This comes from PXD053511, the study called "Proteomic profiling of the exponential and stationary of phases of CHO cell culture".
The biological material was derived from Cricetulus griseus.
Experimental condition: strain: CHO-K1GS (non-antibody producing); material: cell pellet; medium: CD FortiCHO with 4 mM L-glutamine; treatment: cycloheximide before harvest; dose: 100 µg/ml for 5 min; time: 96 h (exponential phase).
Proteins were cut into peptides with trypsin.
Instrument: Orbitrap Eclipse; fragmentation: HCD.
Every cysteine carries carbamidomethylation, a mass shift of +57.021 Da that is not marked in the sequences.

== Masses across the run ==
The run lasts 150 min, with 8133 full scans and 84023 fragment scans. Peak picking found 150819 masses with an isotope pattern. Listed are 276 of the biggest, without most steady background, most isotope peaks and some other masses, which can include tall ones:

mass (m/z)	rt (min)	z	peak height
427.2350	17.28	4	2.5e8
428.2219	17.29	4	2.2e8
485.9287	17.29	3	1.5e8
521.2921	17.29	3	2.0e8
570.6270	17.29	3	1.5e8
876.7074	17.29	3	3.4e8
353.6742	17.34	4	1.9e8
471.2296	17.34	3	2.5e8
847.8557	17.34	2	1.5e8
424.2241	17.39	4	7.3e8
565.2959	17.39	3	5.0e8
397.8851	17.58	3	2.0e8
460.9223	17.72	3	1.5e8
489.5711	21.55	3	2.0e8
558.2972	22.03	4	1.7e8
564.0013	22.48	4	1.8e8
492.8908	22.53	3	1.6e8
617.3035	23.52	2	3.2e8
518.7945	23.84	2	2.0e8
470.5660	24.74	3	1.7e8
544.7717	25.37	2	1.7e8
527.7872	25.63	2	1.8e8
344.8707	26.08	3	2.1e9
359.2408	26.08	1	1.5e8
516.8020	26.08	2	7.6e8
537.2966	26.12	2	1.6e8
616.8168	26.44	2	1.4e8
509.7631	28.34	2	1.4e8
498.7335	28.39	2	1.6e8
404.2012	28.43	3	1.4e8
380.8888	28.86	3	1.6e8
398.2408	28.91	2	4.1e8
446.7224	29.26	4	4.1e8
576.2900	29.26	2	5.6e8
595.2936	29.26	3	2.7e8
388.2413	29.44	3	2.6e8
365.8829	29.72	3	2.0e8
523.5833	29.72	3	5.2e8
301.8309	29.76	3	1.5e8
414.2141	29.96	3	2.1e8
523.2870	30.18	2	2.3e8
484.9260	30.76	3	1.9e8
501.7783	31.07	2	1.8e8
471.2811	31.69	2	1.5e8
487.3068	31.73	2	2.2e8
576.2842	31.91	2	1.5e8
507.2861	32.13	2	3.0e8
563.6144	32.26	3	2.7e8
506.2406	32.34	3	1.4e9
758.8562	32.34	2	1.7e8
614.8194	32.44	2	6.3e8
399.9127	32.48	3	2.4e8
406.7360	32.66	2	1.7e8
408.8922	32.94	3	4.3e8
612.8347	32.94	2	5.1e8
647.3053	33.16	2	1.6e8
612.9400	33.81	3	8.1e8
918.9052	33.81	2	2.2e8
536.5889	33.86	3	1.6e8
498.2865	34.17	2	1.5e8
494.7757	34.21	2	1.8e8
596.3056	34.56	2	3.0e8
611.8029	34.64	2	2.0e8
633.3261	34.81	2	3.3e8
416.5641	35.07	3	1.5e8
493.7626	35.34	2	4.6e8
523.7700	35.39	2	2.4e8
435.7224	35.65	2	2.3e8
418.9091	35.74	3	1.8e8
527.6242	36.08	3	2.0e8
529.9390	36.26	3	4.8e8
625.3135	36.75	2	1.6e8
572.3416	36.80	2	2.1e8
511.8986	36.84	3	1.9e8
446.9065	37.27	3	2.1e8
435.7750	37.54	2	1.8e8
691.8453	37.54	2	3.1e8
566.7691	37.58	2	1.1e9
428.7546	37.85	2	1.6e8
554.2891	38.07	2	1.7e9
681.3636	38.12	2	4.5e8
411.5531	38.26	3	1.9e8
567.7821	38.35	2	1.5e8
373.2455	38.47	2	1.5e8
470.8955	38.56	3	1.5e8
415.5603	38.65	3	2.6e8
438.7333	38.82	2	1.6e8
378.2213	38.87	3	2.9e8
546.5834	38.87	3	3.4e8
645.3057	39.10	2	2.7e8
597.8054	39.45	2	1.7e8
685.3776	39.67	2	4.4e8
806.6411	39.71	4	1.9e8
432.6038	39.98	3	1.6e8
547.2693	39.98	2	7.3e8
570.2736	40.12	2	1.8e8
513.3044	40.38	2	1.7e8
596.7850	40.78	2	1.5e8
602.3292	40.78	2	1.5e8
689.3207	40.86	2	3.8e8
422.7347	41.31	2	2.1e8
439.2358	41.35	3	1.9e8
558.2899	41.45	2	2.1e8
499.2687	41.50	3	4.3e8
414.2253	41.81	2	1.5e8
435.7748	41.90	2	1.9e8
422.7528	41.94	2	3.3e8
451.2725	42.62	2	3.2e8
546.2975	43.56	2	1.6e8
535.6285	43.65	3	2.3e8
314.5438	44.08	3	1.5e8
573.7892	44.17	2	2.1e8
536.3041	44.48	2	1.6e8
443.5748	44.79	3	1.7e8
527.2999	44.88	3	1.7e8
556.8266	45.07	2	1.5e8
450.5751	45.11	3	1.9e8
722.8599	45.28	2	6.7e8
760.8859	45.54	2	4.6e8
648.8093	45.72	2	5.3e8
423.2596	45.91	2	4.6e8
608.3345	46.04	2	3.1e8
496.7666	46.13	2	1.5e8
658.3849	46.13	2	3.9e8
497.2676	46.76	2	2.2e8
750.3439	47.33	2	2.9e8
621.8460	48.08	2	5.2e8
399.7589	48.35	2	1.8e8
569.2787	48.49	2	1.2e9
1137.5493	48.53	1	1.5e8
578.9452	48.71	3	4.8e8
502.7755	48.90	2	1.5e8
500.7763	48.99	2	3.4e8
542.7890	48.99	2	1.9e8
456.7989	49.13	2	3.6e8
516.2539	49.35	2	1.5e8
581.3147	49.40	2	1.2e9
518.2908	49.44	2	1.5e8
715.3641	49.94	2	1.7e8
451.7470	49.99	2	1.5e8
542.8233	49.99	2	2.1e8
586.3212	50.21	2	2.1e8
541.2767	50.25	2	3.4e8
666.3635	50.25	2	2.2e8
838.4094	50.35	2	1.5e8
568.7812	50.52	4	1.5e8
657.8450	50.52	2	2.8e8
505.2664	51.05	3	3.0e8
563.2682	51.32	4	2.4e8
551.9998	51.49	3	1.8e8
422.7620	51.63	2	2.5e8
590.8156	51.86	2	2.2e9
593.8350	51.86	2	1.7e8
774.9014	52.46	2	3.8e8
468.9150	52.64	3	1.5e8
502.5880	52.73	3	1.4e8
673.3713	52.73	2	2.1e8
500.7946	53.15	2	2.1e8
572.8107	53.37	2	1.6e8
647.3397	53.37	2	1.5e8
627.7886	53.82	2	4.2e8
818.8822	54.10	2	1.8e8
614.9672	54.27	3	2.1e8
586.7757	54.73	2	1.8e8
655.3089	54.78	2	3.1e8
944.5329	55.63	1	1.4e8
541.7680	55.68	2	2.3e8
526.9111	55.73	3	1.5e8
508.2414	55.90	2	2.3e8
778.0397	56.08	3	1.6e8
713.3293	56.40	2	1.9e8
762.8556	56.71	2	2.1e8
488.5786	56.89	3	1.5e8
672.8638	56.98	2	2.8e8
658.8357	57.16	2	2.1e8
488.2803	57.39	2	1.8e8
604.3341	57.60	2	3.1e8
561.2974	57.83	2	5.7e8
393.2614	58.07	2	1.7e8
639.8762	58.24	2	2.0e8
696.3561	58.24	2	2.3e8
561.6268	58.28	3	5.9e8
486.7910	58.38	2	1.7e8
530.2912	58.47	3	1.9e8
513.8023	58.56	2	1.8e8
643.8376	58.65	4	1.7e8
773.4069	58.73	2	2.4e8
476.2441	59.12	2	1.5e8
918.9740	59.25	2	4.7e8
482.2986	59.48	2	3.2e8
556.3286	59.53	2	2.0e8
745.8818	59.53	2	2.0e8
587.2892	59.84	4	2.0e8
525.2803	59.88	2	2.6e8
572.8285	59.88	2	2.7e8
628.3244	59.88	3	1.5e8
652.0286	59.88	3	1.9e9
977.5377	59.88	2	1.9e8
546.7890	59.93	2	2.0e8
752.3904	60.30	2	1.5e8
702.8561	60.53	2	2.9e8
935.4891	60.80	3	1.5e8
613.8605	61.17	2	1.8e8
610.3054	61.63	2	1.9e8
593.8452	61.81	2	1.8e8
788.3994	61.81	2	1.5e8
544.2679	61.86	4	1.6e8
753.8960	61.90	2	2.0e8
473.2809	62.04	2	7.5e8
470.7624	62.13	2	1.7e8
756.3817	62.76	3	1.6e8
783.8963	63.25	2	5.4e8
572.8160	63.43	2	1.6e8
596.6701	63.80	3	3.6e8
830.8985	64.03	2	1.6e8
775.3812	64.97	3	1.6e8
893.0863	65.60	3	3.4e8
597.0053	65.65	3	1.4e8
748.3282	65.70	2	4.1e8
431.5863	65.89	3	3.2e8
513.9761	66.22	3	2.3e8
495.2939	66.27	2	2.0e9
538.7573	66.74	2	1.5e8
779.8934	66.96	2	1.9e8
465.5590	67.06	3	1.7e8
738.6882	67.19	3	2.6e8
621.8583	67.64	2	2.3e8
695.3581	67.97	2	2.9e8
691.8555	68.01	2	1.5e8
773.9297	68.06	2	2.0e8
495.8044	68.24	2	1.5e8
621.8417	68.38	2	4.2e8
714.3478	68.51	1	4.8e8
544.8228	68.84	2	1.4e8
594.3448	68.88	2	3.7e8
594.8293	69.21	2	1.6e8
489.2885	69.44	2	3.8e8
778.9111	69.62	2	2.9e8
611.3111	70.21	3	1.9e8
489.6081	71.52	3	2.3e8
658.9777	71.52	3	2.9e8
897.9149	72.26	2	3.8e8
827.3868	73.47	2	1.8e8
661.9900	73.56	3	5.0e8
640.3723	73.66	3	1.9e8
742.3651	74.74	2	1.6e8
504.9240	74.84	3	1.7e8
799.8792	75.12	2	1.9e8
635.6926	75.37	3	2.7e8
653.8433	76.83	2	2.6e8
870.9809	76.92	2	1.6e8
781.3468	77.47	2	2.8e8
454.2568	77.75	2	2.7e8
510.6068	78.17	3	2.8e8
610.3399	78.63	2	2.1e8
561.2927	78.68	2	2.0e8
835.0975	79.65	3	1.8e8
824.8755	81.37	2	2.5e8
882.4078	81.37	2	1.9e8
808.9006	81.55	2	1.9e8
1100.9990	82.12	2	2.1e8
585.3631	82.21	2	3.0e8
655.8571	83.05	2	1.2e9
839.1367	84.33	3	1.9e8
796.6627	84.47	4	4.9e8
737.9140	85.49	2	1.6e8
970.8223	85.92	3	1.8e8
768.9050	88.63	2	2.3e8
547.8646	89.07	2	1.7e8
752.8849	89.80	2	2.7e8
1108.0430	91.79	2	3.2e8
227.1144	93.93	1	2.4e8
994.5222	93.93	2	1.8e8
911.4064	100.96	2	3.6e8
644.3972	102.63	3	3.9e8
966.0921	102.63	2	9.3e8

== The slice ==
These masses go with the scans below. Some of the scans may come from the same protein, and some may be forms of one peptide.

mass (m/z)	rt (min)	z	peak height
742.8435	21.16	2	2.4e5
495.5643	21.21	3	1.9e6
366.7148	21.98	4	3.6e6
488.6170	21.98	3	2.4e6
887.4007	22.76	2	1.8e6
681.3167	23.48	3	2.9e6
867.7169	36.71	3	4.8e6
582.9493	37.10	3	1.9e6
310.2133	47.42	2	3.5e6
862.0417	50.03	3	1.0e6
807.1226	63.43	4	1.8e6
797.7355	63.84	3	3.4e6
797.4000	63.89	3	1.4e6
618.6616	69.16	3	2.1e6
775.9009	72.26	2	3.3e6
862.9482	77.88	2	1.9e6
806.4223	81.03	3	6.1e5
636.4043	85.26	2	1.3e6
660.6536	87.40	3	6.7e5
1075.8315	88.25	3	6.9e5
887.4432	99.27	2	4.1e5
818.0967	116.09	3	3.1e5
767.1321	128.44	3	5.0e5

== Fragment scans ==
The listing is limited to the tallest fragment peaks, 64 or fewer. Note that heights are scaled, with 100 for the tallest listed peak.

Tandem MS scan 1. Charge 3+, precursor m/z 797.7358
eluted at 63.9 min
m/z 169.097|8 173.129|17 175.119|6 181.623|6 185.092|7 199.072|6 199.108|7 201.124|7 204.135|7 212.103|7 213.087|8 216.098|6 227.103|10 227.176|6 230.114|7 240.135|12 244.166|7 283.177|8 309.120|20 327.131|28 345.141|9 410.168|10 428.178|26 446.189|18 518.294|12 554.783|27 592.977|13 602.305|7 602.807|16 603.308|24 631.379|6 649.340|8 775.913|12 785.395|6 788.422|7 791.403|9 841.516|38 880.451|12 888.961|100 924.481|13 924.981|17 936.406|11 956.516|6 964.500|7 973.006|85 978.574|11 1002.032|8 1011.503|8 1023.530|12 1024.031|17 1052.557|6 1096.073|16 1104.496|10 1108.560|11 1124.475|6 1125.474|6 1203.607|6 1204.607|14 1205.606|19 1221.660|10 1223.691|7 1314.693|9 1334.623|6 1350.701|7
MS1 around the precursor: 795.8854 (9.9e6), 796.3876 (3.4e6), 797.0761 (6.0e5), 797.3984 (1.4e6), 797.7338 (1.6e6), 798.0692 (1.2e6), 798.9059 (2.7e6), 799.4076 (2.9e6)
Best match: ESQTPAPESLENEHPLLSNLGK picked at isotope +1, 99%
Protein: Transcription termination factor 1 isoform X3 (Ttf1, A0A9J7JMF7)
Identified fragments:
204.135: y2
518.294: y5
631.379: y6
841.516: y8
978.574: y9
1221.660: y11
1350.701: y12
775.913: y14(2+)
888.961: y16(2+)
924.481: y17(2+)
973.006: y18(2+)
1023.530: y19(2+)
345.141: b3
446.189: b4
880.451: y16-NH3(2+)
964.500: y18-NH3(2+)
199.072: b2-H2O
327.131: b3-H2O
428.178: b4-H2O
791.403: p-H2O(3+)
169.097: int. PA
173.129: int. SL-CO
199.108: int. TP
201.124: int. SL
212.103: int. QT-H2O
216.098: int. SQ
227.103: int. PE
227.176: int. LL
230.114: int. QT
924.981: y17(2+) M+1
1024.031: y19(2+) M+1

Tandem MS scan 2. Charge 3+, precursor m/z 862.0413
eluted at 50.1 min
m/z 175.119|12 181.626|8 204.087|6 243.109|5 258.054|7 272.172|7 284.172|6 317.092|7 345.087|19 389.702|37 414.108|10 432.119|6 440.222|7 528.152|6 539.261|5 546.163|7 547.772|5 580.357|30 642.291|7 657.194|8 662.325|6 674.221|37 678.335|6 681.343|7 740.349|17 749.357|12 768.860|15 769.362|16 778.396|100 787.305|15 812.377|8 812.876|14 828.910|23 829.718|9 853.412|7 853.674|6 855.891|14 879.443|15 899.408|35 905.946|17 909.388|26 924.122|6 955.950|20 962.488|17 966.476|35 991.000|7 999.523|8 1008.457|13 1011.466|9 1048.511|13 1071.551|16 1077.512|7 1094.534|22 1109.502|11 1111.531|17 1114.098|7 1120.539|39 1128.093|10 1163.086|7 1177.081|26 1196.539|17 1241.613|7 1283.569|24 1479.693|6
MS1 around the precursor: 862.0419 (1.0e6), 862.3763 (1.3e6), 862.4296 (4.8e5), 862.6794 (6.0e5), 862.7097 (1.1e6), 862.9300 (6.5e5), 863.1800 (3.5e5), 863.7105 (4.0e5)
Best match: CN(-17.03)SSNQLSSSGPVSSTVCSGSAYHK, 75%
Protein: Nuclear pore complex protein Nup50 (Nup50, A0A3L7IAH2), if the peptide is right
Identified fragments:
284.172: y2
662.325: y6
749.357: y7
909.388: y8
1008.457: y9
1109.502: y10
1196.539: y11
1283.569: y12
642.291: y12(2+)
1479.693: y14
740.349: y14(2+)
768.860: y15(2+)
812.377: y16(2+)
855.891: y17(2+)
899.408: y18(2+)
955.950: y19(2+)
258.054: b2
345.087: b3
432.119: b4
546.163: b5
674.221: b6
787.305: b7
1011.466: y20-NH3(2+)
414.108: b4-H2O
528.152: b5-H2O
657.194: b6-NH3
317.092: a3
243.109: int. NQ
769.362: y15(2+) M+1
812.876: y16(2+) M+1

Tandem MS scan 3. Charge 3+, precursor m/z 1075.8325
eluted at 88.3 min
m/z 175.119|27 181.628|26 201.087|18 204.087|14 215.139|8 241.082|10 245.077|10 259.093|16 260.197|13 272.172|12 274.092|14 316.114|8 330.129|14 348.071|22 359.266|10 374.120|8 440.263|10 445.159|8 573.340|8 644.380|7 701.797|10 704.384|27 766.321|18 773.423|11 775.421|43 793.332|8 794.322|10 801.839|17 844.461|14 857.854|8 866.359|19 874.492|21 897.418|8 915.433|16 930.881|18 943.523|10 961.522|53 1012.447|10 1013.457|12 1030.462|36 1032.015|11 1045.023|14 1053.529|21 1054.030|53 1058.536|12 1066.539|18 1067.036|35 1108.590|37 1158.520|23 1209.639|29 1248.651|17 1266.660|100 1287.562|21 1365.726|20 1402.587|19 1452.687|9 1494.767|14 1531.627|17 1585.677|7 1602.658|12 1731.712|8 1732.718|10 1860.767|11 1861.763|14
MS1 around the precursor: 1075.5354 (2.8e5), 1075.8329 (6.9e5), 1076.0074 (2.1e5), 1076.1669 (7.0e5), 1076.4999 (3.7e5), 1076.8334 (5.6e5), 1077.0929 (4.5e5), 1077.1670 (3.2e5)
Best match: ELTDRNWDQEDEAEEVGTFSVASEEVLK, 99%
Protein: Nuclear pore complex protein Nup50 (Nup50, A0A3L7IAH2)
Identified fragments:
260.197: y2
359.266: y3
704.384: y6
775.421: y7
874.492: y8
961.522: y9
1108.590: y10
1209.639: y11
1266.660: y12
1365.726: y13
1494.767: y14
915.433: b7
1030.462: b8
1158.520: b9
1287.562: b10
1402.587: b11
701.797: b11(2+)
1531.627: b12
766.321: b12(2+)
1602.658: b13
801.839: b13(2+)
1731.712: b14
866.359: b14(2+)
1860.767: b15
930.881: b15(2+)
1248.651: y12-H2O
897.418: b7-H2O
1012.447: b8-H2O
793.332: b13-NH3(2+)
857.854: b14-NH3(2+)
215.139: a2
201.087: int. EA
241.082: int. EE-H2O
245.077: int. ED
259.093: int. EE
316.114: int. DEA
330.129: int. EAE
374.120: int. EDE
445.159: int. EDEA
1013.457: b8-H2O M+1
1732.718: b14 M+1
1861.763: b15 M+1

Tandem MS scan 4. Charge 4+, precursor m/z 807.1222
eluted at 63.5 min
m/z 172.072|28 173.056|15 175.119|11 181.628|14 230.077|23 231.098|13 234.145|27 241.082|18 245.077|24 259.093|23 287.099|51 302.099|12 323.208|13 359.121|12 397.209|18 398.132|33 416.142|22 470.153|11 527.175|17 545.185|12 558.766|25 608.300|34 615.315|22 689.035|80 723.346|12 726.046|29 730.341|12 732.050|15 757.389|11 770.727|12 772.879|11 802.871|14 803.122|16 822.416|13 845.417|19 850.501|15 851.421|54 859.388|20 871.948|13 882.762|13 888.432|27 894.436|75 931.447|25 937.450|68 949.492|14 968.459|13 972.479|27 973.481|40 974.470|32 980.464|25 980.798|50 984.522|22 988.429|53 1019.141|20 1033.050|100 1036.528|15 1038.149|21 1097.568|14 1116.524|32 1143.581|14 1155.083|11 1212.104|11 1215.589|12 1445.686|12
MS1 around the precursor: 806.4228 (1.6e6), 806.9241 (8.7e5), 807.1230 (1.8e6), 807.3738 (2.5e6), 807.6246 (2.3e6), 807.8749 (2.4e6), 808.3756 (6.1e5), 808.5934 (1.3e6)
Best match: GGGDEEEENDEPPKVVVTEVKEEDAFYSK, 99%
Protein: Nuclear pore complex protein Nup50 (Nup50, A0A3L7IAH2)
Identified fragments:
234.145: y2
397.209: y3
615.315: y5
730.341: y6
859.388: y7
988.429: y8
1116.524: y9
558.766: y9(2+)
1215.589: y10
608.300: y10(2+)
1445.686: y12
723.346: y12(2+)
772.879: y13(2+)
822.416: y14(2+)
871.948: y15(2+)
984.522: y17(2+)
1033.050: y18(2+)
689.035: y18(3+)
1097.568: y19(2+)
732.050: y19(3+)
1155.083: y20(2+)
1212.104: y21(2+)
851.421: y22(3+)
894.436: y23(3+)
937.450: y24(3+)
980.464: y25(3+)
172.072: b3
287.099: b4
416.142: b5
545.185: b6
398.132: b5-H2O
527.175: b6-H2O
802.871: p-NH3(4+)
173.056: int. GD
230.077: int. ND
231.098: int. TE
241.082: int. EE-H2O
245.077: int. DE
259.093: int. EE
302.099: int. GDE
323.208: int. PPK
359.121: int. END
803.122: p-NH3(4+) M+1
980.798: y25(3+) M+1

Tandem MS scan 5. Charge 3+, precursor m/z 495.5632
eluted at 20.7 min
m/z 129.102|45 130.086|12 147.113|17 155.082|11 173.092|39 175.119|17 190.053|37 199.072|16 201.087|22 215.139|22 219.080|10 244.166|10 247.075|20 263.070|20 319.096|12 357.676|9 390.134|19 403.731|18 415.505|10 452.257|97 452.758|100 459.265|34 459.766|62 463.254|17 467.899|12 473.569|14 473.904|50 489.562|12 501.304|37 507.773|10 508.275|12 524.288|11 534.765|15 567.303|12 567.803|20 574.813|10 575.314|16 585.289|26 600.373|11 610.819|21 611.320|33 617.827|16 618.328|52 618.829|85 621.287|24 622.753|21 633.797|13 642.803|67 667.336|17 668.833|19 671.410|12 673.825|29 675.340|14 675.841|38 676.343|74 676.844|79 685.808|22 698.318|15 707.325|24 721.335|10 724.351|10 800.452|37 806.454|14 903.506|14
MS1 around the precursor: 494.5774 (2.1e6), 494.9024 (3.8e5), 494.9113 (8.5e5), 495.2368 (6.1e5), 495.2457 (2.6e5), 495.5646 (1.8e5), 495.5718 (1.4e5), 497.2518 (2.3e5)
Best match: AEDTSEKEFTAEK, 99%
Protein: Nuclear pore complex protein Nup50 (Nup50, A0A3L7IAH2)
Identified fragments:
147.113: y1
724.351: y6
534.765: y9(2+)
585.289: y10(2+)
642.803: y11(2+)
707.325: y12(2+)
201.087: b2
129.102: y1-H2O
130.086: y1-NH3
633.797: y11-H2O(2+)
698.318: y12-H2O(2+)
173.092: a2
489.562: p-H2O(3+)

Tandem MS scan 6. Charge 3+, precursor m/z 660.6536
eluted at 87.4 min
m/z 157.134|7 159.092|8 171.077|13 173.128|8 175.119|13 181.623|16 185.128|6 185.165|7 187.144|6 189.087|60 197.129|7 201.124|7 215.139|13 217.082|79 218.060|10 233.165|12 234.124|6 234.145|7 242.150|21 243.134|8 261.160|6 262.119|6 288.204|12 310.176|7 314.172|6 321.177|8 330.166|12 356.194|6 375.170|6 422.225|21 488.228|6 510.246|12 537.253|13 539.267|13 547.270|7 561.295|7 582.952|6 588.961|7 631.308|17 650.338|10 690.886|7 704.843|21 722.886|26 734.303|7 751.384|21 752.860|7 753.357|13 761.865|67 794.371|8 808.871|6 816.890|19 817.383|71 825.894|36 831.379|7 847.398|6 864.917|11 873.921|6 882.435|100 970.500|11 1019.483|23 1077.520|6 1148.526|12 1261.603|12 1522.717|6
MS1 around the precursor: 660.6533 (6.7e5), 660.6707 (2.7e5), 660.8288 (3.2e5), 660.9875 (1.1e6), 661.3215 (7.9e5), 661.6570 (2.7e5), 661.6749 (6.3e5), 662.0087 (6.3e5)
Best match: SELQNFLEHMTIDTSSK, 99%
Protein: Component of gems 4 (Glod4, G3HTG6)
Identified fragments:
234.145: y2
321.177: y3
422.225: y4
537.253: y5
650.338: y6
751.384: y7
1019.483: y9
510.246: y9(2+)
1148.526: y10
1261.603: y11
631.308: y11(2+)
704.843: y12(2+)
1522.717: y13
761.865: y13(2+)
825.894: y14(2+)
217.082: b2
330.166: b3
752.860: y13-H2O(2+)
753.357: y13-NH3(2+)
816.890: y14-H2O(2+)
817.383: y14-NH3(2+)
189.087: a2
187.144: int. TI-CO
197.129: int. TI-H2O
215.139: int. TI
233.165: int. FL-CO
234.124: int. NF-CO
242.150: int. LQ
243.134: int. EL
261.160: int. FL
262.119: int. NF
356.194: int. LQN

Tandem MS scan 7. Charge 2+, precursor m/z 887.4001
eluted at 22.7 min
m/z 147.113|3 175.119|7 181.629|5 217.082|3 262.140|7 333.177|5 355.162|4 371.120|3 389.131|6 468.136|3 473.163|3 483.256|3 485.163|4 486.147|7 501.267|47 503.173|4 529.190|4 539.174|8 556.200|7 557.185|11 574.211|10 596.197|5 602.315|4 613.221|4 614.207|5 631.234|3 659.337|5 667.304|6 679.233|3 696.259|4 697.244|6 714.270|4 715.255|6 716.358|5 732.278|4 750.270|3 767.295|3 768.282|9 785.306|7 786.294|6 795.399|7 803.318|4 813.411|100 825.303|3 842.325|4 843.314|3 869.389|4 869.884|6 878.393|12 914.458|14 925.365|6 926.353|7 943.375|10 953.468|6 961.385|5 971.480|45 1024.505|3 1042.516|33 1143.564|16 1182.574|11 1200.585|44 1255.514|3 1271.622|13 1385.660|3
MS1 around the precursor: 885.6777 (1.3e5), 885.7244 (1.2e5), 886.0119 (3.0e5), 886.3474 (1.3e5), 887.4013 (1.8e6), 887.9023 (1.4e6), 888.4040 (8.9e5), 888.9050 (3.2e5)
Best match: TDGDNAGTAGTPGGTPAADK, 99%
Protein: SWI/SNF related, matrix associated, actin dependent regulator of chromatin, subfamily d, member 2 (Smarcd2, A0A8C2MRP1)
Identified fragments:
147.113: y1
262.140: y2
333.177: y3
501.267: y5
602.315: y6
659.337: y7
716.358: y8
813.411: y9
914.458: y10
971.480: y11
1042.516: y12
1143.564: y13
1200.585: y14
1271.622: y15
1385.660: y16
217.082: b2
389.131: b4
503.173: b5
574.211: b6
631.234: b7
732.278: b8
803.318: b9
961.385: b11
483.256: y5-H2O
795.399: y9-H2O
953.468: y11-H2O
1024.505: y12-H2O
1182.574: y14-H2O
371.120: b4-H2O
485.163: b5-H2O
486.147: b5-NH3
556.200: b6-H2O
557.185: b6-NH3
613.221: b7-H2O
614.207: b7-NH3
714.270: b8-H2O
715.255: b8-NH3
785.306: b9-H2O
786.294: b9-NH3
842.325: b10-H2O
843.314: b10-NH3
943.375: b11-H2O
1255.514: b15-H2O
878.393: p-H2O(2+)
355.162: int. PAAD

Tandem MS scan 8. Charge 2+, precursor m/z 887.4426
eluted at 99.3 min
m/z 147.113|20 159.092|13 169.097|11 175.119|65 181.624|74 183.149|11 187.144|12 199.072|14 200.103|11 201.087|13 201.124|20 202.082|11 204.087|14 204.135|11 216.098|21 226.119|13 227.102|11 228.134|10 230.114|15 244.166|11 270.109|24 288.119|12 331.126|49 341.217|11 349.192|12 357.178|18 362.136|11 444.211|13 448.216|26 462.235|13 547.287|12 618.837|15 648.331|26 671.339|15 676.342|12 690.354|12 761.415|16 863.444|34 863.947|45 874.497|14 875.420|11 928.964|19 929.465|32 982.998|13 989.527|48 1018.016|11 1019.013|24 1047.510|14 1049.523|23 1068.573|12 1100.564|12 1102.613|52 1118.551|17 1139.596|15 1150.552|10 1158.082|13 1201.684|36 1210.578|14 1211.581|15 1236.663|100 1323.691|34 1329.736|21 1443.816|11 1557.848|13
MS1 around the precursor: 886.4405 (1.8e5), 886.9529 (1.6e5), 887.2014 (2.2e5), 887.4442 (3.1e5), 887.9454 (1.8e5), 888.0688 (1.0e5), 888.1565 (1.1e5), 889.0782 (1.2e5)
Best match: ASEYSPASLDAFGAFLK, 90%
Protein: Zinc finger protein with KRAB and SCAN domains 1 (A0A8C2MMN7)
Identified fragments:
147.113: y1
1068.573: y10
1236.663: y12
618.837: y12(2+)
1323.691: y13
288.119: b3
270.109: b3-H2O

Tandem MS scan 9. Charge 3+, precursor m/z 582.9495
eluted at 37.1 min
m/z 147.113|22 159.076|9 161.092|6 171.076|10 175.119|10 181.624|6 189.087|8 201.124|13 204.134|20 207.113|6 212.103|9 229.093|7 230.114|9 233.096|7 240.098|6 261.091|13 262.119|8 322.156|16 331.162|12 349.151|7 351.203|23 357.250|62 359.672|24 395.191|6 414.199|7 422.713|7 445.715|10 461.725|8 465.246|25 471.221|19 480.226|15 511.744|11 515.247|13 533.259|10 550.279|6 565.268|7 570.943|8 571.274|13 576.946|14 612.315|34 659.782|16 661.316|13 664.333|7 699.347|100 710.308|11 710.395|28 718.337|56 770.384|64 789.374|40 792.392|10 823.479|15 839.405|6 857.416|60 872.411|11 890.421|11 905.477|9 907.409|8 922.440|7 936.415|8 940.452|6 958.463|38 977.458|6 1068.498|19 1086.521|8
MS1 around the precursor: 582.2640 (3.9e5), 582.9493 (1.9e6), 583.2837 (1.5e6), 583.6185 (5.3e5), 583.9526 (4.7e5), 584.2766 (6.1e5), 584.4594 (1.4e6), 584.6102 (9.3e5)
Best match: KSDTTQGATSASFNFGK, 99%
Protein: Nuclear pore complex protein Nup50 (Nup50, A0A3L7IAH2)
Identified fragments:
147.113: y1
204.134: y2
351.203: y3
465.246: y4
612.315: y5
699.347: y6
770.384: y7
857.416: y8
958.463: y9
1086.521: y11
331.162: b3
533.259: b5
661.316: b6
718.337: b7
359.672: b7(2+)
789.374: b8
395.191: b8(2+)
890.421: b9
445.715: b9(2+)
977.458: b10
839.405: y8-H2O
940.452: y9-H2O
471.221: y9-NH3(2+)
414.199: b4-H2O
322.156: b6-H2O(2+)
872.411: b9-H2O
480.226: b10-H2O(2+)
576.946: p-H2O(3+)
159.076: int. SA
161.092: int. TS-CO
171.076: int. TS-H2O
189.087: int. TS
212.103: int. TQ-H2O
230.114: int. TQ
262.119: int. FN
349.151: int. SFN

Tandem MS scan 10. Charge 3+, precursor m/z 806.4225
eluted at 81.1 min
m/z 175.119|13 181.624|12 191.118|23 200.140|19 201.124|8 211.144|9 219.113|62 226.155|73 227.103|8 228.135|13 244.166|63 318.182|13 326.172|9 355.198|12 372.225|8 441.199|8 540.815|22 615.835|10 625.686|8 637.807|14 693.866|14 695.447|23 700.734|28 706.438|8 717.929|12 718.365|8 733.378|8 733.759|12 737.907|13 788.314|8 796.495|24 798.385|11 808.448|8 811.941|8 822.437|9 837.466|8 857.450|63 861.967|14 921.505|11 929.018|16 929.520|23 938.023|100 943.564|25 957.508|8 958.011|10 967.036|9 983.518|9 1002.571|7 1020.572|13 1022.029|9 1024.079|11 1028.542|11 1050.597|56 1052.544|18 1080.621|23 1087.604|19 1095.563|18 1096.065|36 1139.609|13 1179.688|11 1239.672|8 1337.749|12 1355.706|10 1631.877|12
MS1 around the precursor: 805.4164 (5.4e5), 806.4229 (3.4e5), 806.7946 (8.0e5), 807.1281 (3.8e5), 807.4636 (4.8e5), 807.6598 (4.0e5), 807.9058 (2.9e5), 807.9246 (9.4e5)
Best match: NIFETVPVTADGVPVSDRPFTR, 90%
Protein: Disco interacting protein 2 homolog A (Dip2a, A0A8C2LJM9)
Identified fragments:
175.119: y1
615.835: y11(2+)
857.450: y16(2+)
957.508: y18(2+)
1022.029: y19(2+)
1095.563: y20(2+)
228.135: b2
983.518: b9-H2O
200.140: a2
958.011: y18(2+) M+1
1096.065: y20(2+) M+1
Apparently also in the isolation window: AFVPKPEVDVGVVHFTPLIQPK/3 at m/z 806.46, with b2 219.113, y2 244.166, b3 318.182, y3 372.225, y6 695.447, y7 796.495, y8 943.564, y9 1080.621, b11 1139.609, y10 1179.688, b13 1337.749

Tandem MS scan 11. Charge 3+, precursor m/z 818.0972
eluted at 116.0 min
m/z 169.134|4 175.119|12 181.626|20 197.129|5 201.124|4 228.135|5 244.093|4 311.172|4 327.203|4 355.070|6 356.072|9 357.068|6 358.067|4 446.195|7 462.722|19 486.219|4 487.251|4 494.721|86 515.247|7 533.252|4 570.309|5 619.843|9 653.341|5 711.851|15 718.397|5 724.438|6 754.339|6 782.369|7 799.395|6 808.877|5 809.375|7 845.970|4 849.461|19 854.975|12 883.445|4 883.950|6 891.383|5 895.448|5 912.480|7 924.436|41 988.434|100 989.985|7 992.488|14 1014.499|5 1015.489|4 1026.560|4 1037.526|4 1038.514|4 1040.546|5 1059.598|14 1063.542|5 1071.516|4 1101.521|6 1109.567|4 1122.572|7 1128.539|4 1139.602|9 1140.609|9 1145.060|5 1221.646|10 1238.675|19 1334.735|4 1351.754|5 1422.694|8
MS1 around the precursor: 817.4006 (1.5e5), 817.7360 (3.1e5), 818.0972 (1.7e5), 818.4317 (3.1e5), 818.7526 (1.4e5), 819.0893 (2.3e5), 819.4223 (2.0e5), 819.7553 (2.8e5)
Best match: ADTNLGNILLNVLIPPNM(+15.99)PCTR, 90%
Protein: Nuclear pore complex protein Nup50 (Nup50, A0A3L7IAH2)
Identified fragments:
175.119: y1
533.252: y4
891.383: y7
446.195: y7(2+)
988.434: y8
494.721: y8(2+)
1101.521: y9
515.247: b5
799.395: b8
912.480: b9
1139.602: b11
1238.675: b12
1351.754: b13
924.436: y8-CH4SO
462.722: y8-CH4SO(2+)
1037.526: y9-CH4SO
782.369: b8-NH3
895.448: b9-NH3
1122.572: b11-NH3
1221.646: b12-NH3
1334.735: b13-NH3
487.251: a5
228.135: int. NL
327.203: int. LNV
1140.609: b11 M+1

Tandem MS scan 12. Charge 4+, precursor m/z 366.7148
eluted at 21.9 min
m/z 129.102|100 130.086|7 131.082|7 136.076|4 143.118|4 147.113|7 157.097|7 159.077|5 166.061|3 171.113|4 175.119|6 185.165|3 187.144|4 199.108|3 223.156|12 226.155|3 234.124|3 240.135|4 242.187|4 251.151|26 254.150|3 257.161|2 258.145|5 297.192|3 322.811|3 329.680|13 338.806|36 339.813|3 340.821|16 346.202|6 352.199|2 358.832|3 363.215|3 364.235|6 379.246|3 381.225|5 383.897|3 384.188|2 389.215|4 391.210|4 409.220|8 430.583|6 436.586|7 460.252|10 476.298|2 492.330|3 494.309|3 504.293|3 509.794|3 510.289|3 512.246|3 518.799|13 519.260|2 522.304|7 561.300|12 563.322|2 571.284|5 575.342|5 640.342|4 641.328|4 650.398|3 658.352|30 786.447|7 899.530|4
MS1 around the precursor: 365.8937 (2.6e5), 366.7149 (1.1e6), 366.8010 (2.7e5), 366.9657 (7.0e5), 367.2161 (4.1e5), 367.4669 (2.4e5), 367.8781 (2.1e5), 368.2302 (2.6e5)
Best match: GVGTLHLKPTANQK, 99%
Protein: Nuclear pore complex protein Nup50 (Nup50, A0A3L7IAH2)
Identified fragments:
147.113: y1
389.215: y3
460.252: y4
561.300: y5
658.352: y6
329.680: y6(2+)
786.447: y7
899.530: y8
518.799: y9(2+)
346.202: y9(3+)
575.342: y10(2+)
383.897: y10(3+)
436.586: y12(3+)
157.097: b2
130.086: y1-NH3
257.161: y2-H2O
258.145: y2-NH3
640.342: y6-H2O
641.328: y6-NH3
509.794: y9-H2O(2+)
510.289: y9-NH3(2+)
129.102: a2
131.082: int. GT-CO
159.077: int. GT
171.113: int. PT-CO
199.108: int. PT
223.156: int. LH-CO
226.155: int. KP
242.187: int. LK
251.151: int. LH
352.199: int. TLH
364.235: int. LHL
379.246: int. HLK
384.188: int. PTAN
409.220: int. GTLH
476.298: int. HLKP
492.330: int. LHLK
512.246: int. PTANQ

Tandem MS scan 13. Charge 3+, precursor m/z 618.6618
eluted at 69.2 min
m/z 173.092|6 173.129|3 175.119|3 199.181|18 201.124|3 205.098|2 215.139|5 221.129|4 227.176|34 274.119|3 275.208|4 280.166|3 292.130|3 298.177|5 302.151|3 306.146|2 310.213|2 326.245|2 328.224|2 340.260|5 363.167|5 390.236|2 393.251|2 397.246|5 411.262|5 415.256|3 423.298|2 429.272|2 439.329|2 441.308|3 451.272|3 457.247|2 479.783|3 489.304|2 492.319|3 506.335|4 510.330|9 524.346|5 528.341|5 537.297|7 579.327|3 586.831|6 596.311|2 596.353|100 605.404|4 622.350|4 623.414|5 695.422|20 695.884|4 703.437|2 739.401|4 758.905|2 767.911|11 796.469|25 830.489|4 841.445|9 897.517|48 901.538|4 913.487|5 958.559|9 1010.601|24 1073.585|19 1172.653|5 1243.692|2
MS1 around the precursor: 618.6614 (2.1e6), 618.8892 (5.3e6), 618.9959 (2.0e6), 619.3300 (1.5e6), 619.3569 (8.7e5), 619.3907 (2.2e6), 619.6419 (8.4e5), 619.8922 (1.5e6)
Best match: ATFGSFAVN(+0.98)GPTTLVDKK, 99%
Protein: Nuclear pore complex protein Nup50 (Nup50, A0A3L7IAH2)
Identified fragments:
275.208: y2
390.236: y3
489.304: y4
703.437: y6
901.538: y8
451.272: y8(2+)
958.559: y9
479.783: y9(2+)
1073.585: y10
537.297: y10(2+)
1172.653: y11
586.831: y11(2+)
1243.692: y12
622.350: y12(2+)
695.884: y13(2+)
739.401: y14(2+)
767.911: y15(2+)
841.445: y16(2+)
173.092: b2
758.905: y15-H2O(2+)
302.151: b3-H2O
274.119: int. FGS-H2O
292.130: int. FGS
306.146: int. TFG
363.167: int. GSFA
415.256: int. TTLV

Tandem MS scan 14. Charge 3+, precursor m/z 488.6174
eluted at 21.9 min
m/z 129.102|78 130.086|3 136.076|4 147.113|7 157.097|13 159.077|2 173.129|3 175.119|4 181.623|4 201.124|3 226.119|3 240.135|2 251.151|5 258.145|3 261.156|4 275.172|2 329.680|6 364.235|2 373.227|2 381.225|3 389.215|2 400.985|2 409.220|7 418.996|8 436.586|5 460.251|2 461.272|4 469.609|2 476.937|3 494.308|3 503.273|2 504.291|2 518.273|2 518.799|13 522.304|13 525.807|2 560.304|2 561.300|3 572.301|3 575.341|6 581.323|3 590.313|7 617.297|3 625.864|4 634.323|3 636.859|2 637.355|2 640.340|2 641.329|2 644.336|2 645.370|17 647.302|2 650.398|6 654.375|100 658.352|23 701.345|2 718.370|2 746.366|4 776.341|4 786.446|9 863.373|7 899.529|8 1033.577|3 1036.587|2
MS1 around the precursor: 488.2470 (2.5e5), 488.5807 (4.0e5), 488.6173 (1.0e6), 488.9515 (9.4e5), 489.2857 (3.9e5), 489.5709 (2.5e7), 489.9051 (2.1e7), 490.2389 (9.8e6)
The same neutral mass as scan 12, at another charge and at about the same time. The peaks in common include that scan's y5, y6, y6(2+), y7, y8, y9(2+), y10(2+) and y12(3+).
Best match: GVGTLHLKPTANQK, 99%
Protein: Nuclear pore complex protein Nup50 (Nup50, A0A3L7IAH2)
Identified fragments:
147.113: y1
275.172: y2
389.215: y3
460.251: y4
561.300: y5
658.352: y6
329.680: y6(2+)
786.446: y7
899.529: y8
1036.587: y9
518.799: y9(2+)
575.341: y10(2+)
625.864: y11(2+)
654.375: y12(2+)
436.586: y12(3+)
469.609: y13(3+)
157.097: b2
130.086: y1-NH3
258.145: y2-NH3
640.340: y6-H2O
641.329: y6-NH3
645.370: y12-H2O(2+)
129.102: a2
159.077: int. GT
251.151: int. LH
364.235: int. LHL
409.220: int. GTLH
Apparently also in the isolation window: KIMEDQQESLNK/3 at m/z 488.25, with y2 261.156, b3 373.227, y4 461.272, y5 590.313, b5 617.297, y6 718.370

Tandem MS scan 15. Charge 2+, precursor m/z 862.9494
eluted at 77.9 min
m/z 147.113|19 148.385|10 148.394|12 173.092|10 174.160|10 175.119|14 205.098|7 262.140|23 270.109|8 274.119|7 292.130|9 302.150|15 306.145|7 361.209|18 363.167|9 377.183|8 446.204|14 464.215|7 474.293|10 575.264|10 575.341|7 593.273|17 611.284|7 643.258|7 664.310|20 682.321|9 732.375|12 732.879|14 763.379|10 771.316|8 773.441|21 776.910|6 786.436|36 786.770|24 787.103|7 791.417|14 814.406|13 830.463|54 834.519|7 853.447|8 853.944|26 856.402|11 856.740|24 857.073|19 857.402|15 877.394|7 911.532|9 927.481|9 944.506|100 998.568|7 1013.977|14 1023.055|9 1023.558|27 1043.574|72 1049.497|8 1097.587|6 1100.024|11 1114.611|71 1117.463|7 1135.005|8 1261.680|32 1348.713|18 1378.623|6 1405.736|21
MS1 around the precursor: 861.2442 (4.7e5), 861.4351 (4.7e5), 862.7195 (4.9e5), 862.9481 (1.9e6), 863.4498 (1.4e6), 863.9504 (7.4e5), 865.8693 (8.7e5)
Compared with scan 13, the neutral mass is about 129.08 Da lighter. Recurring here: scan 13's b2. Moved by the same mass, divided by the ion's charge: that scan's y10 to 944.506 (y9 here), y11 to 1043.574 (y10 here), y12 to 1114.611 (y11 here), y16(2+) to 776.910 (y15(2+) here).
Best match: ATFGSFAVNGPTTLVDK, 99%
Protein: Nuclear pore complex protein Nup50 (Nup50, A0A3L7IAH2)
Identified fragments:
147.113: y1
262.140: y2
361.209: y3
474.293: y4
575.341: y5
773.441: y7
830.463: y8
944.506: y9
1043.574: y10
1114.611: y11
1261.680: y12
1348.713: y13
1405.736: y14
776.910: y15(2+)
173.092: b2
377.183: b4
464.215: b5
611.284: b6
682.321: b7
1049.497: b11
927.481: y9-NH3
1097.587: y11-NH3
302.150: b3-H2O
446.204: b5-H2O
593.273: b6-H2O
664.310: b7-H2O
763.379: b8-H2O
853.944: p-H2O(2+)
205.098: int. FG
274.119: int. FGS-H2O
292.130: int. FGS
306.145: int. TFG
363.167: int. GSFA

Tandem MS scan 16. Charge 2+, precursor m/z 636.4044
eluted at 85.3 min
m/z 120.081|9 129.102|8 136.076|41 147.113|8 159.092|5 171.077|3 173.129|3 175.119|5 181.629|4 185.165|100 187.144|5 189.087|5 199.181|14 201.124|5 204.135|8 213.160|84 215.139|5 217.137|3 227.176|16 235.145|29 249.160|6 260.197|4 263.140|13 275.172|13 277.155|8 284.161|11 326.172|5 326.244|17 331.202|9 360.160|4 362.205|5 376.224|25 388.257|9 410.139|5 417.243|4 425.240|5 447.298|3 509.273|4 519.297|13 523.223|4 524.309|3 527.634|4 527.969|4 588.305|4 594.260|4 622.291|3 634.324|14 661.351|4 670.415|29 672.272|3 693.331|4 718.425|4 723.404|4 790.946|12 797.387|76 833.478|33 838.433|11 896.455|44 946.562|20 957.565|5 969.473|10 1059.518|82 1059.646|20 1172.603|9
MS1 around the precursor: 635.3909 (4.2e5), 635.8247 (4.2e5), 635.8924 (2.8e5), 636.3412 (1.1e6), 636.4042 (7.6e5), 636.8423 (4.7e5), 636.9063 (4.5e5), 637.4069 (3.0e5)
Best match: LVILYPEVVVK, 99%
Protein: Component of gems 4 (Glod4, G3HTG6)
Identified fragments:
147.113: y1
670.415: y6
833.478: y7
417.243: y7(2+)
946.562: y8
1059.646: y9
213.160: b2
326.244: b3
129.102: y1-H2O
185.165: a2
326.172: int. PEV
425.240: int. PEVV
524.309: int. PEVVV
136.076: immonium Y
Apparently also in the isolation window: VLYVYDMLAGK/2 at m/z 636.34, with y2 204.135, y3 275.172, b3 376.224, y4 388.257, y5 519.297, y6 634.324, y7 797.387, y8 896.455, y9 1059.518, y10 1172.603

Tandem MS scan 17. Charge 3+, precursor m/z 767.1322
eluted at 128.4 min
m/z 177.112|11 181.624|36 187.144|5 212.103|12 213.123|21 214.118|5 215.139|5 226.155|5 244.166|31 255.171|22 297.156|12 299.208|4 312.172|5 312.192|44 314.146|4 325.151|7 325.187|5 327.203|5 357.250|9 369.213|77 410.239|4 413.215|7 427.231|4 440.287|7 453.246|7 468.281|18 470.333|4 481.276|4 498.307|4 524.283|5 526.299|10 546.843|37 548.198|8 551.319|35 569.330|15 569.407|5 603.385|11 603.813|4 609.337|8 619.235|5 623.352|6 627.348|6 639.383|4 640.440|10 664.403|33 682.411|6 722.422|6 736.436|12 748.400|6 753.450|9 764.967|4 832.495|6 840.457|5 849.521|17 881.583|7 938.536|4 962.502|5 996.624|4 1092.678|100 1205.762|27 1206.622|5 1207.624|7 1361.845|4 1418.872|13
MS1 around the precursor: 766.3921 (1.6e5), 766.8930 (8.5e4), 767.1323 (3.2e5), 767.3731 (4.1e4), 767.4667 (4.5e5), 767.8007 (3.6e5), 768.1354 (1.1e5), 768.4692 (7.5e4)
Best match: unidentified

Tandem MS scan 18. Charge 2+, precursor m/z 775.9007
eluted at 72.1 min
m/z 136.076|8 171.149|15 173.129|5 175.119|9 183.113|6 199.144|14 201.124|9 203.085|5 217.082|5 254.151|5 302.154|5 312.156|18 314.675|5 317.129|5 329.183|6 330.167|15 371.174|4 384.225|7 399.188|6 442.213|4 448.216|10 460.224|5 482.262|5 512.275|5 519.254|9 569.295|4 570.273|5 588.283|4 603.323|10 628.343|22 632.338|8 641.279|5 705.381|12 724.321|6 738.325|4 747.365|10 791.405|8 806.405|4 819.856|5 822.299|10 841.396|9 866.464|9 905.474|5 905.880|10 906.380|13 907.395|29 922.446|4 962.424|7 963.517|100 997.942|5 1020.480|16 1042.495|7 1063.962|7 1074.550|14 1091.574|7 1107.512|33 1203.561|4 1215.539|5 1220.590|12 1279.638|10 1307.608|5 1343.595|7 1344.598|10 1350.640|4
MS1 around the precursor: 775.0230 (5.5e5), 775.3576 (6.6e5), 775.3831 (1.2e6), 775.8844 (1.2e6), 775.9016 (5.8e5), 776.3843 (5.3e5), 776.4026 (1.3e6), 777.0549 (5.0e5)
Best match: ASIGMQPPSLFSSTK, 90%
Protein: Nuclear pore complex protein Nup50 (Nup50, A0A3L7IAH2)
Identified fragments:
569.295: y5
866.464: y8
963.517: y9
482.262: y9(2+)
1091.574: y10
1279.638: y12
329.183: b4
460.224: b5
588.283: b6
1074.550: y10-NH3
254.151: b3-H2O
442.213: b5-H2O
570.273: b6-H2O
302.154: int. IGM
317.129: int. GMQ
Apparently also in the isolation window: ISELSLCDLAGSER/2 at m/z 775.38, with y1 175.119, b2 201.124, b3 330.167, y4 448.216, y5 519.254, y6 632.338, y7 747.365, y8 907.395, y9 1020.480, y10 1107.512, y11 1220.590

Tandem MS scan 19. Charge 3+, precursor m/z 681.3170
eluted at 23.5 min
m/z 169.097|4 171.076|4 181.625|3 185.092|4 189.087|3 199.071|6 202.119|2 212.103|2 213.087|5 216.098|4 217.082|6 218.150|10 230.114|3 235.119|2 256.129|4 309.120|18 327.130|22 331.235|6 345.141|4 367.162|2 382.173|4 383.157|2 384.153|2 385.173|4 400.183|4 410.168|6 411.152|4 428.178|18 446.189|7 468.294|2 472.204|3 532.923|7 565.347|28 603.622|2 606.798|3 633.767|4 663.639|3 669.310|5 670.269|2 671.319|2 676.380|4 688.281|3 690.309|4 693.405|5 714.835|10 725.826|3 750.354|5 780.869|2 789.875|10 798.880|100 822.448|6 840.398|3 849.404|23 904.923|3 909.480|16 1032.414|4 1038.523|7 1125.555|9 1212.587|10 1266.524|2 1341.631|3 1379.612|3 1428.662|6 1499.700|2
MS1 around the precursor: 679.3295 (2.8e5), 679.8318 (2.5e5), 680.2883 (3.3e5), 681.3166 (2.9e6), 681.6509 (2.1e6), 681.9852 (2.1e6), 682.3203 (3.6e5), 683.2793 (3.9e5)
Best match: ESQTPASESSESEQPHIAK, 99%
Protein: Transcription termination factor 1 isoform X3 (Ttf1, A0A9J7JMF7)
Identified fragments:
218.150: y2
331.235: y3
468.294: y4
565.347: y5
693.405: y6
822.448: y7
909.480: y8
1038.523: y9
1125.555: y10
1212.587: y11
606.798: y11(2+)
1341.631: y12
671.319: y12(2+)
1428.662: y13
714.835: y13(2+)
1499.700: y14
750.354: y14(2+)
798.880: y15(2+)
849.404: y16(2+)
217.082: b2
345.141: b3
446.189: b4
676.380: y6-NH3
789.875: y15-H2O(2+)
840.398: y16-H2O(2+)
904.923: y17-NH3(2+)
199.071: b2-H2O
327.130: b3-H2O
428.178: b4-H2O
189.087: a2
169.097: int. PA
202.119: int. QT-CO
212.103: int. QT-H2O
216.098: int. SQ
230.114: int. QT
235.119: int. PH
256.129: int. PAS
385.173: int. PASE
472.204: int. PASES

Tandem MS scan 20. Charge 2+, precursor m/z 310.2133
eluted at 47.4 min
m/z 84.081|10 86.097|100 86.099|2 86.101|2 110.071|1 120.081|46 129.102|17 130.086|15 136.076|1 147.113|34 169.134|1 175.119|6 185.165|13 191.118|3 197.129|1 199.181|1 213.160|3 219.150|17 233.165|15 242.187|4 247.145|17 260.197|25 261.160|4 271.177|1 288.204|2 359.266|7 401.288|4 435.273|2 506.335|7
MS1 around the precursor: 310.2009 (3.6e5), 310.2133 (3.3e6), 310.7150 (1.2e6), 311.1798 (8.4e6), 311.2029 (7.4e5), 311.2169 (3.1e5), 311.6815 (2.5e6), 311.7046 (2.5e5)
Best match: no peptide assigned

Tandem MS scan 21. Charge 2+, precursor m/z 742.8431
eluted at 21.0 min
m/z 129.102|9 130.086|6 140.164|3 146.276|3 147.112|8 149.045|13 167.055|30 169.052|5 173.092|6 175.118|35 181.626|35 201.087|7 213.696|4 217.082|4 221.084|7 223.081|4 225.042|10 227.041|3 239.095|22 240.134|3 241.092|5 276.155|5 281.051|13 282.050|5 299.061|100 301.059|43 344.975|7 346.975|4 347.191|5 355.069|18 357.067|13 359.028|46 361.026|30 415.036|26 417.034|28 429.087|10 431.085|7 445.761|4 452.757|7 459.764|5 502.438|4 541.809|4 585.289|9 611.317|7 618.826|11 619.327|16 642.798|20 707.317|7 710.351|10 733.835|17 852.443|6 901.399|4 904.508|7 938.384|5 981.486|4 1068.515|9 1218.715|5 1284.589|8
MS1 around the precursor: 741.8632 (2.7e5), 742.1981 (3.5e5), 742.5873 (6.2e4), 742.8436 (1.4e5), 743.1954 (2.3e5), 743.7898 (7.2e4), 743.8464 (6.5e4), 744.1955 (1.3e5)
Same neutral mass as scan 5, in a different charge state and at about the same time. Recurring here: scan 5's b2, y1, y10(2+), y11(2+) and y12(2+).
Best match: AEDTSEKEFTAEK, 99%
Protein: Nuclear pore complex protein Nup50 (Nup50, A0A3L7IAH2)
Identified fragments:
147.112: y1
276.155: y2
347.191: y3
852.443: y7
981.486: y8
1068.515: y9
585.289: y10(2+)
1284.589: y11
642.798: y11(2+)
707.317: y12(2+)
201.087: b2
129.102: y1-H2O
130.086: y1-NH3
173.092: a2
733.835: p-H2O(2+)

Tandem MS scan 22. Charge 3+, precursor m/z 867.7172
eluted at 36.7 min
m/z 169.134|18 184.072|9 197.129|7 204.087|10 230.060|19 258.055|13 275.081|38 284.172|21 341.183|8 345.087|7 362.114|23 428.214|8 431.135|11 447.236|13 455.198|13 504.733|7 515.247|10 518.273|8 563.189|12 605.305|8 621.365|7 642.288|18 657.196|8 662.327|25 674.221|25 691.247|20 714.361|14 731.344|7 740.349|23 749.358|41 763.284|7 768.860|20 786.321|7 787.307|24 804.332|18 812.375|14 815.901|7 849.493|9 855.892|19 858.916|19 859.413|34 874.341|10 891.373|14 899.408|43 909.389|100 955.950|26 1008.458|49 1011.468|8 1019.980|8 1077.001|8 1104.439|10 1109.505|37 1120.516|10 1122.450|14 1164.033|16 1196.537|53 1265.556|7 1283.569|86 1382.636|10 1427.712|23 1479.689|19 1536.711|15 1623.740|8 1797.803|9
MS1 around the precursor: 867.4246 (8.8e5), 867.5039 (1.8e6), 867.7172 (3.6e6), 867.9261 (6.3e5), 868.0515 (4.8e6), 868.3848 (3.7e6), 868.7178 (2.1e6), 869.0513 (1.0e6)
Best match: CNSSNQLSSSGPVSSTVCSGSAYHK, 99%
Protein: Nuclear pore complex protein Nup50 (Nup50, A0A3L7IAH2)
Identified fragments:
284.172: y2
447.236: y3
518.273: y4
605.305: y5
662.327: y6
749.358: y7
909.389: y8
455.198: y8(2+)
1008.458: y9
504.733: y9(2+)
1109.505: y10
1196.537: y11
1283.569: y12
642.288: y12(2+)
1382.636: y13
1479.689: y14
740.349: y14(2+)
1536.711: y15
768.860: y15(2+)
1623.740: y16
812.375: y16(2+)
855.892: y17(2+)
1797.803: y18
899.408: y18(2+)
955.950: y19(2+)
1019.980: y20(2+)
1077.001: y21(2+)
1120.516: y22(2+)
1164.033: y23(2+)
275.081: b2
362.114: b3
563.189: b5
691.247: b6
804.332: b7
1122.450: b11
731.344: y7-H2O
1265.556: y12-H2O
1011.468: y20-NH3(2+)
258.055: b2-NH3
345.087: b3-NH3
431.135: b4-H2O
674.221: b6-NH3
786.321: b7-H2O
787.307: b7-NH3
874.341: b8-NH3
1104.439: b11-H2O
169.134: int. PV-CO
197.129: int. PV
341.183: int. SGPV

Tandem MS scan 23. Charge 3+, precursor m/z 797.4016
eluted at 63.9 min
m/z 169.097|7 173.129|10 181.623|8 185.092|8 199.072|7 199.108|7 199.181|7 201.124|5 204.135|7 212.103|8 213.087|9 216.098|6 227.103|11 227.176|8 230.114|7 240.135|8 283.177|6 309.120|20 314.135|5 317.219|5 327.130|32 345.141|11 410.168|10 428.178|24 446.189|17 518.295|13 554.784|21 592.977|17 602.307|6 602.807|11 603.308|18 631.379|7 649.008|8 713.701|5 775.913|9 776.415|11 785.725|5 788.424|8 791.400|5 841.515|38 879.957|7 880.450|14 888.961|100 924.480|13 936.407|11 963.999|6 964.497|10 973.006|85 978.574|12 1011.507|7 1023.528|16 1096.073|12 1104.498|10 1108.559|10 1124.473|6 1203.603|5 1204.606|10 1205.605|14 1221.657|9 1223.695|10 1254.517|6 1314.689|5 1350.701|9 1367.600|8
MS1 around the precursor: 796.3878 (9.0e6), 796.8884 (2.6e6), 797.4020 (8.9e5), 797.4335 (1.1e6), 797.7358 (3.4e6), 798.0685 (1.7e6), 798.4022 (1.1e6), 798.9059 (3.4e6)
Best match: ESQTPAPESLENEHPLLSNLGK, 99%
Protein: Transcription termination factor 1 isoform X3 (Ttf1, A0A9J7JMF7)
Identified fragments:
204.135: y2
317.219: y3
518.295: y5
631.379: y6
841.515: y8
978.574: y9
1221.657: y11
1350.701: y12
775.913: y14(2+)
888.961: y16(2+)
924.480: y17(2+)
973.006: y18(2+)
1023.528: y19(2+)
345.141: b3
446.189: b4
879.957: y16-H2O(2+)
880.450: y16-NH3(2+)
963.999: y18-H2O(2+)
964.497: y18-NH3(2+)
199.072: b2-H2O
327.130: b3-H2O
428.178: b4-H2O
791.400: p-H2O(3+)
169.097: int. PA
173.129: int. SL-CO
199.108: int. TP
199.181: int. LL-CO
201.124: int. SL
212.103: int. QT-H2O
216.098: int. SQ
227.103: int. PE
227.176: int. LL
230.114: int. QT
314.135: int. PES
776.415: y14(2+) M+1

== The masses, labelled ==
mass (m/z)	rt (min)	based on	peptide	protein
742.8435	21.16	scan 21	AEDTSEKEFTAEK	Nup50
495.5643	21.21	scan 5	AEDTSEKEFTAEK	Nup50
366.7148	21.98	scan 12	GVGTLHLKPTANQK	Nup50
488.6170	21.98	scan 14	GVGTLHLKPTANQK	Nup50
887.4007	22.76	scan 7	TDGDNAGTAGTPGGTPAADK	Smarcd2
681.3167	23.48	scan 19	ESQTPASESSESEQPHIAK	Ttf1
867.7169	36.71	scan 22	CNSSNQLSSSGPVSSTVCSGSAYHK	Nup50
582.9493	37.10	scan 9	KSDTTQGATSASFNFGK	Nup50
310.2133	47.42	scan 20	no label	-
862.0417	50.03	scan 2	CN(-17.03)SSNQLSSSGPVSSTVCSGSAYHK (uncertain)	Nup50, if the peptide is right
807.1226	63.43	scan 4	GGGDEEEENDEPPKVVVTEVKEEDAFYSK	Nup50
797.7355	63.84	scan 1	ESQTPAPESLENEHPLLSNLGK picked at isotope +1	Ttf1
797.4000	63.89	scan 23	ESQTPAPESLENEHPLLSNLGK	Ttf1
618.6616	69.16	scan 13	ATFGSFAVN(+0.98)GPTTLVDKK	Nup50
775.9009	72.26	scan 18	ASIGMQPPSLFSSTK	Nup50
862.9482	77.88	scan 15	ATFGSFAVNGPTTLVDK	Nup50
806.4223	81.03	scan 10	NIFETVPVTADGVPVSDRPFTR	Dip2a
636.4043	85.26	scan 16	LVILYPEVVVK	Glod4
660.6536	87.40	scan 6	SELQNFLEHMTIDTSSK	Glod4
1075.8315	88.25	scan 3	ELTDRNWDQEDEAEEVGTFSVASEEVLK	Nup50
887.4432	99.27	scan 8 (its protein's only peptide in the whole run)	ASEYSPASLDAFGAFLK	Zinc finger protein with KRAB and SCAN domains 1 (A0A8C2MMN7) (rests on one peptide)
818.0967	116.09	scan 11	ADTNLGNILLNVLIPPNM(+15.99)PCTR	Nup50
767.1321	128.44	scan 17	no label	-

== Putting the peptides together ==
- Scans 1, 19 and 23: 2 peptides of Transcription termination factor 1 isoform X3 (Ttf1, A0A9J7JMF7). These scans cover residues 53-74 and 151-169 of its 992 residues.
- Scans 3, 4, 5, 9, 11, 12, 13, 14, 15, 18, 21 and 22: 10 peptides of Nuclear pore complex protein Nup50 (Nup50, A0A3L7IAH2). These scans cover residues 9-36, 112-129, 135-159, 217-231, 245-274, 334-362, 378-391 and 398-419 of its 469 residues. Scan 2 may belong here too.
- Scans 6 and 16: 2 peptides of Component of gems 4 (Glod4, G3HTG6). These scans cover residues 139-155 and 552-562 of its 1058 residues.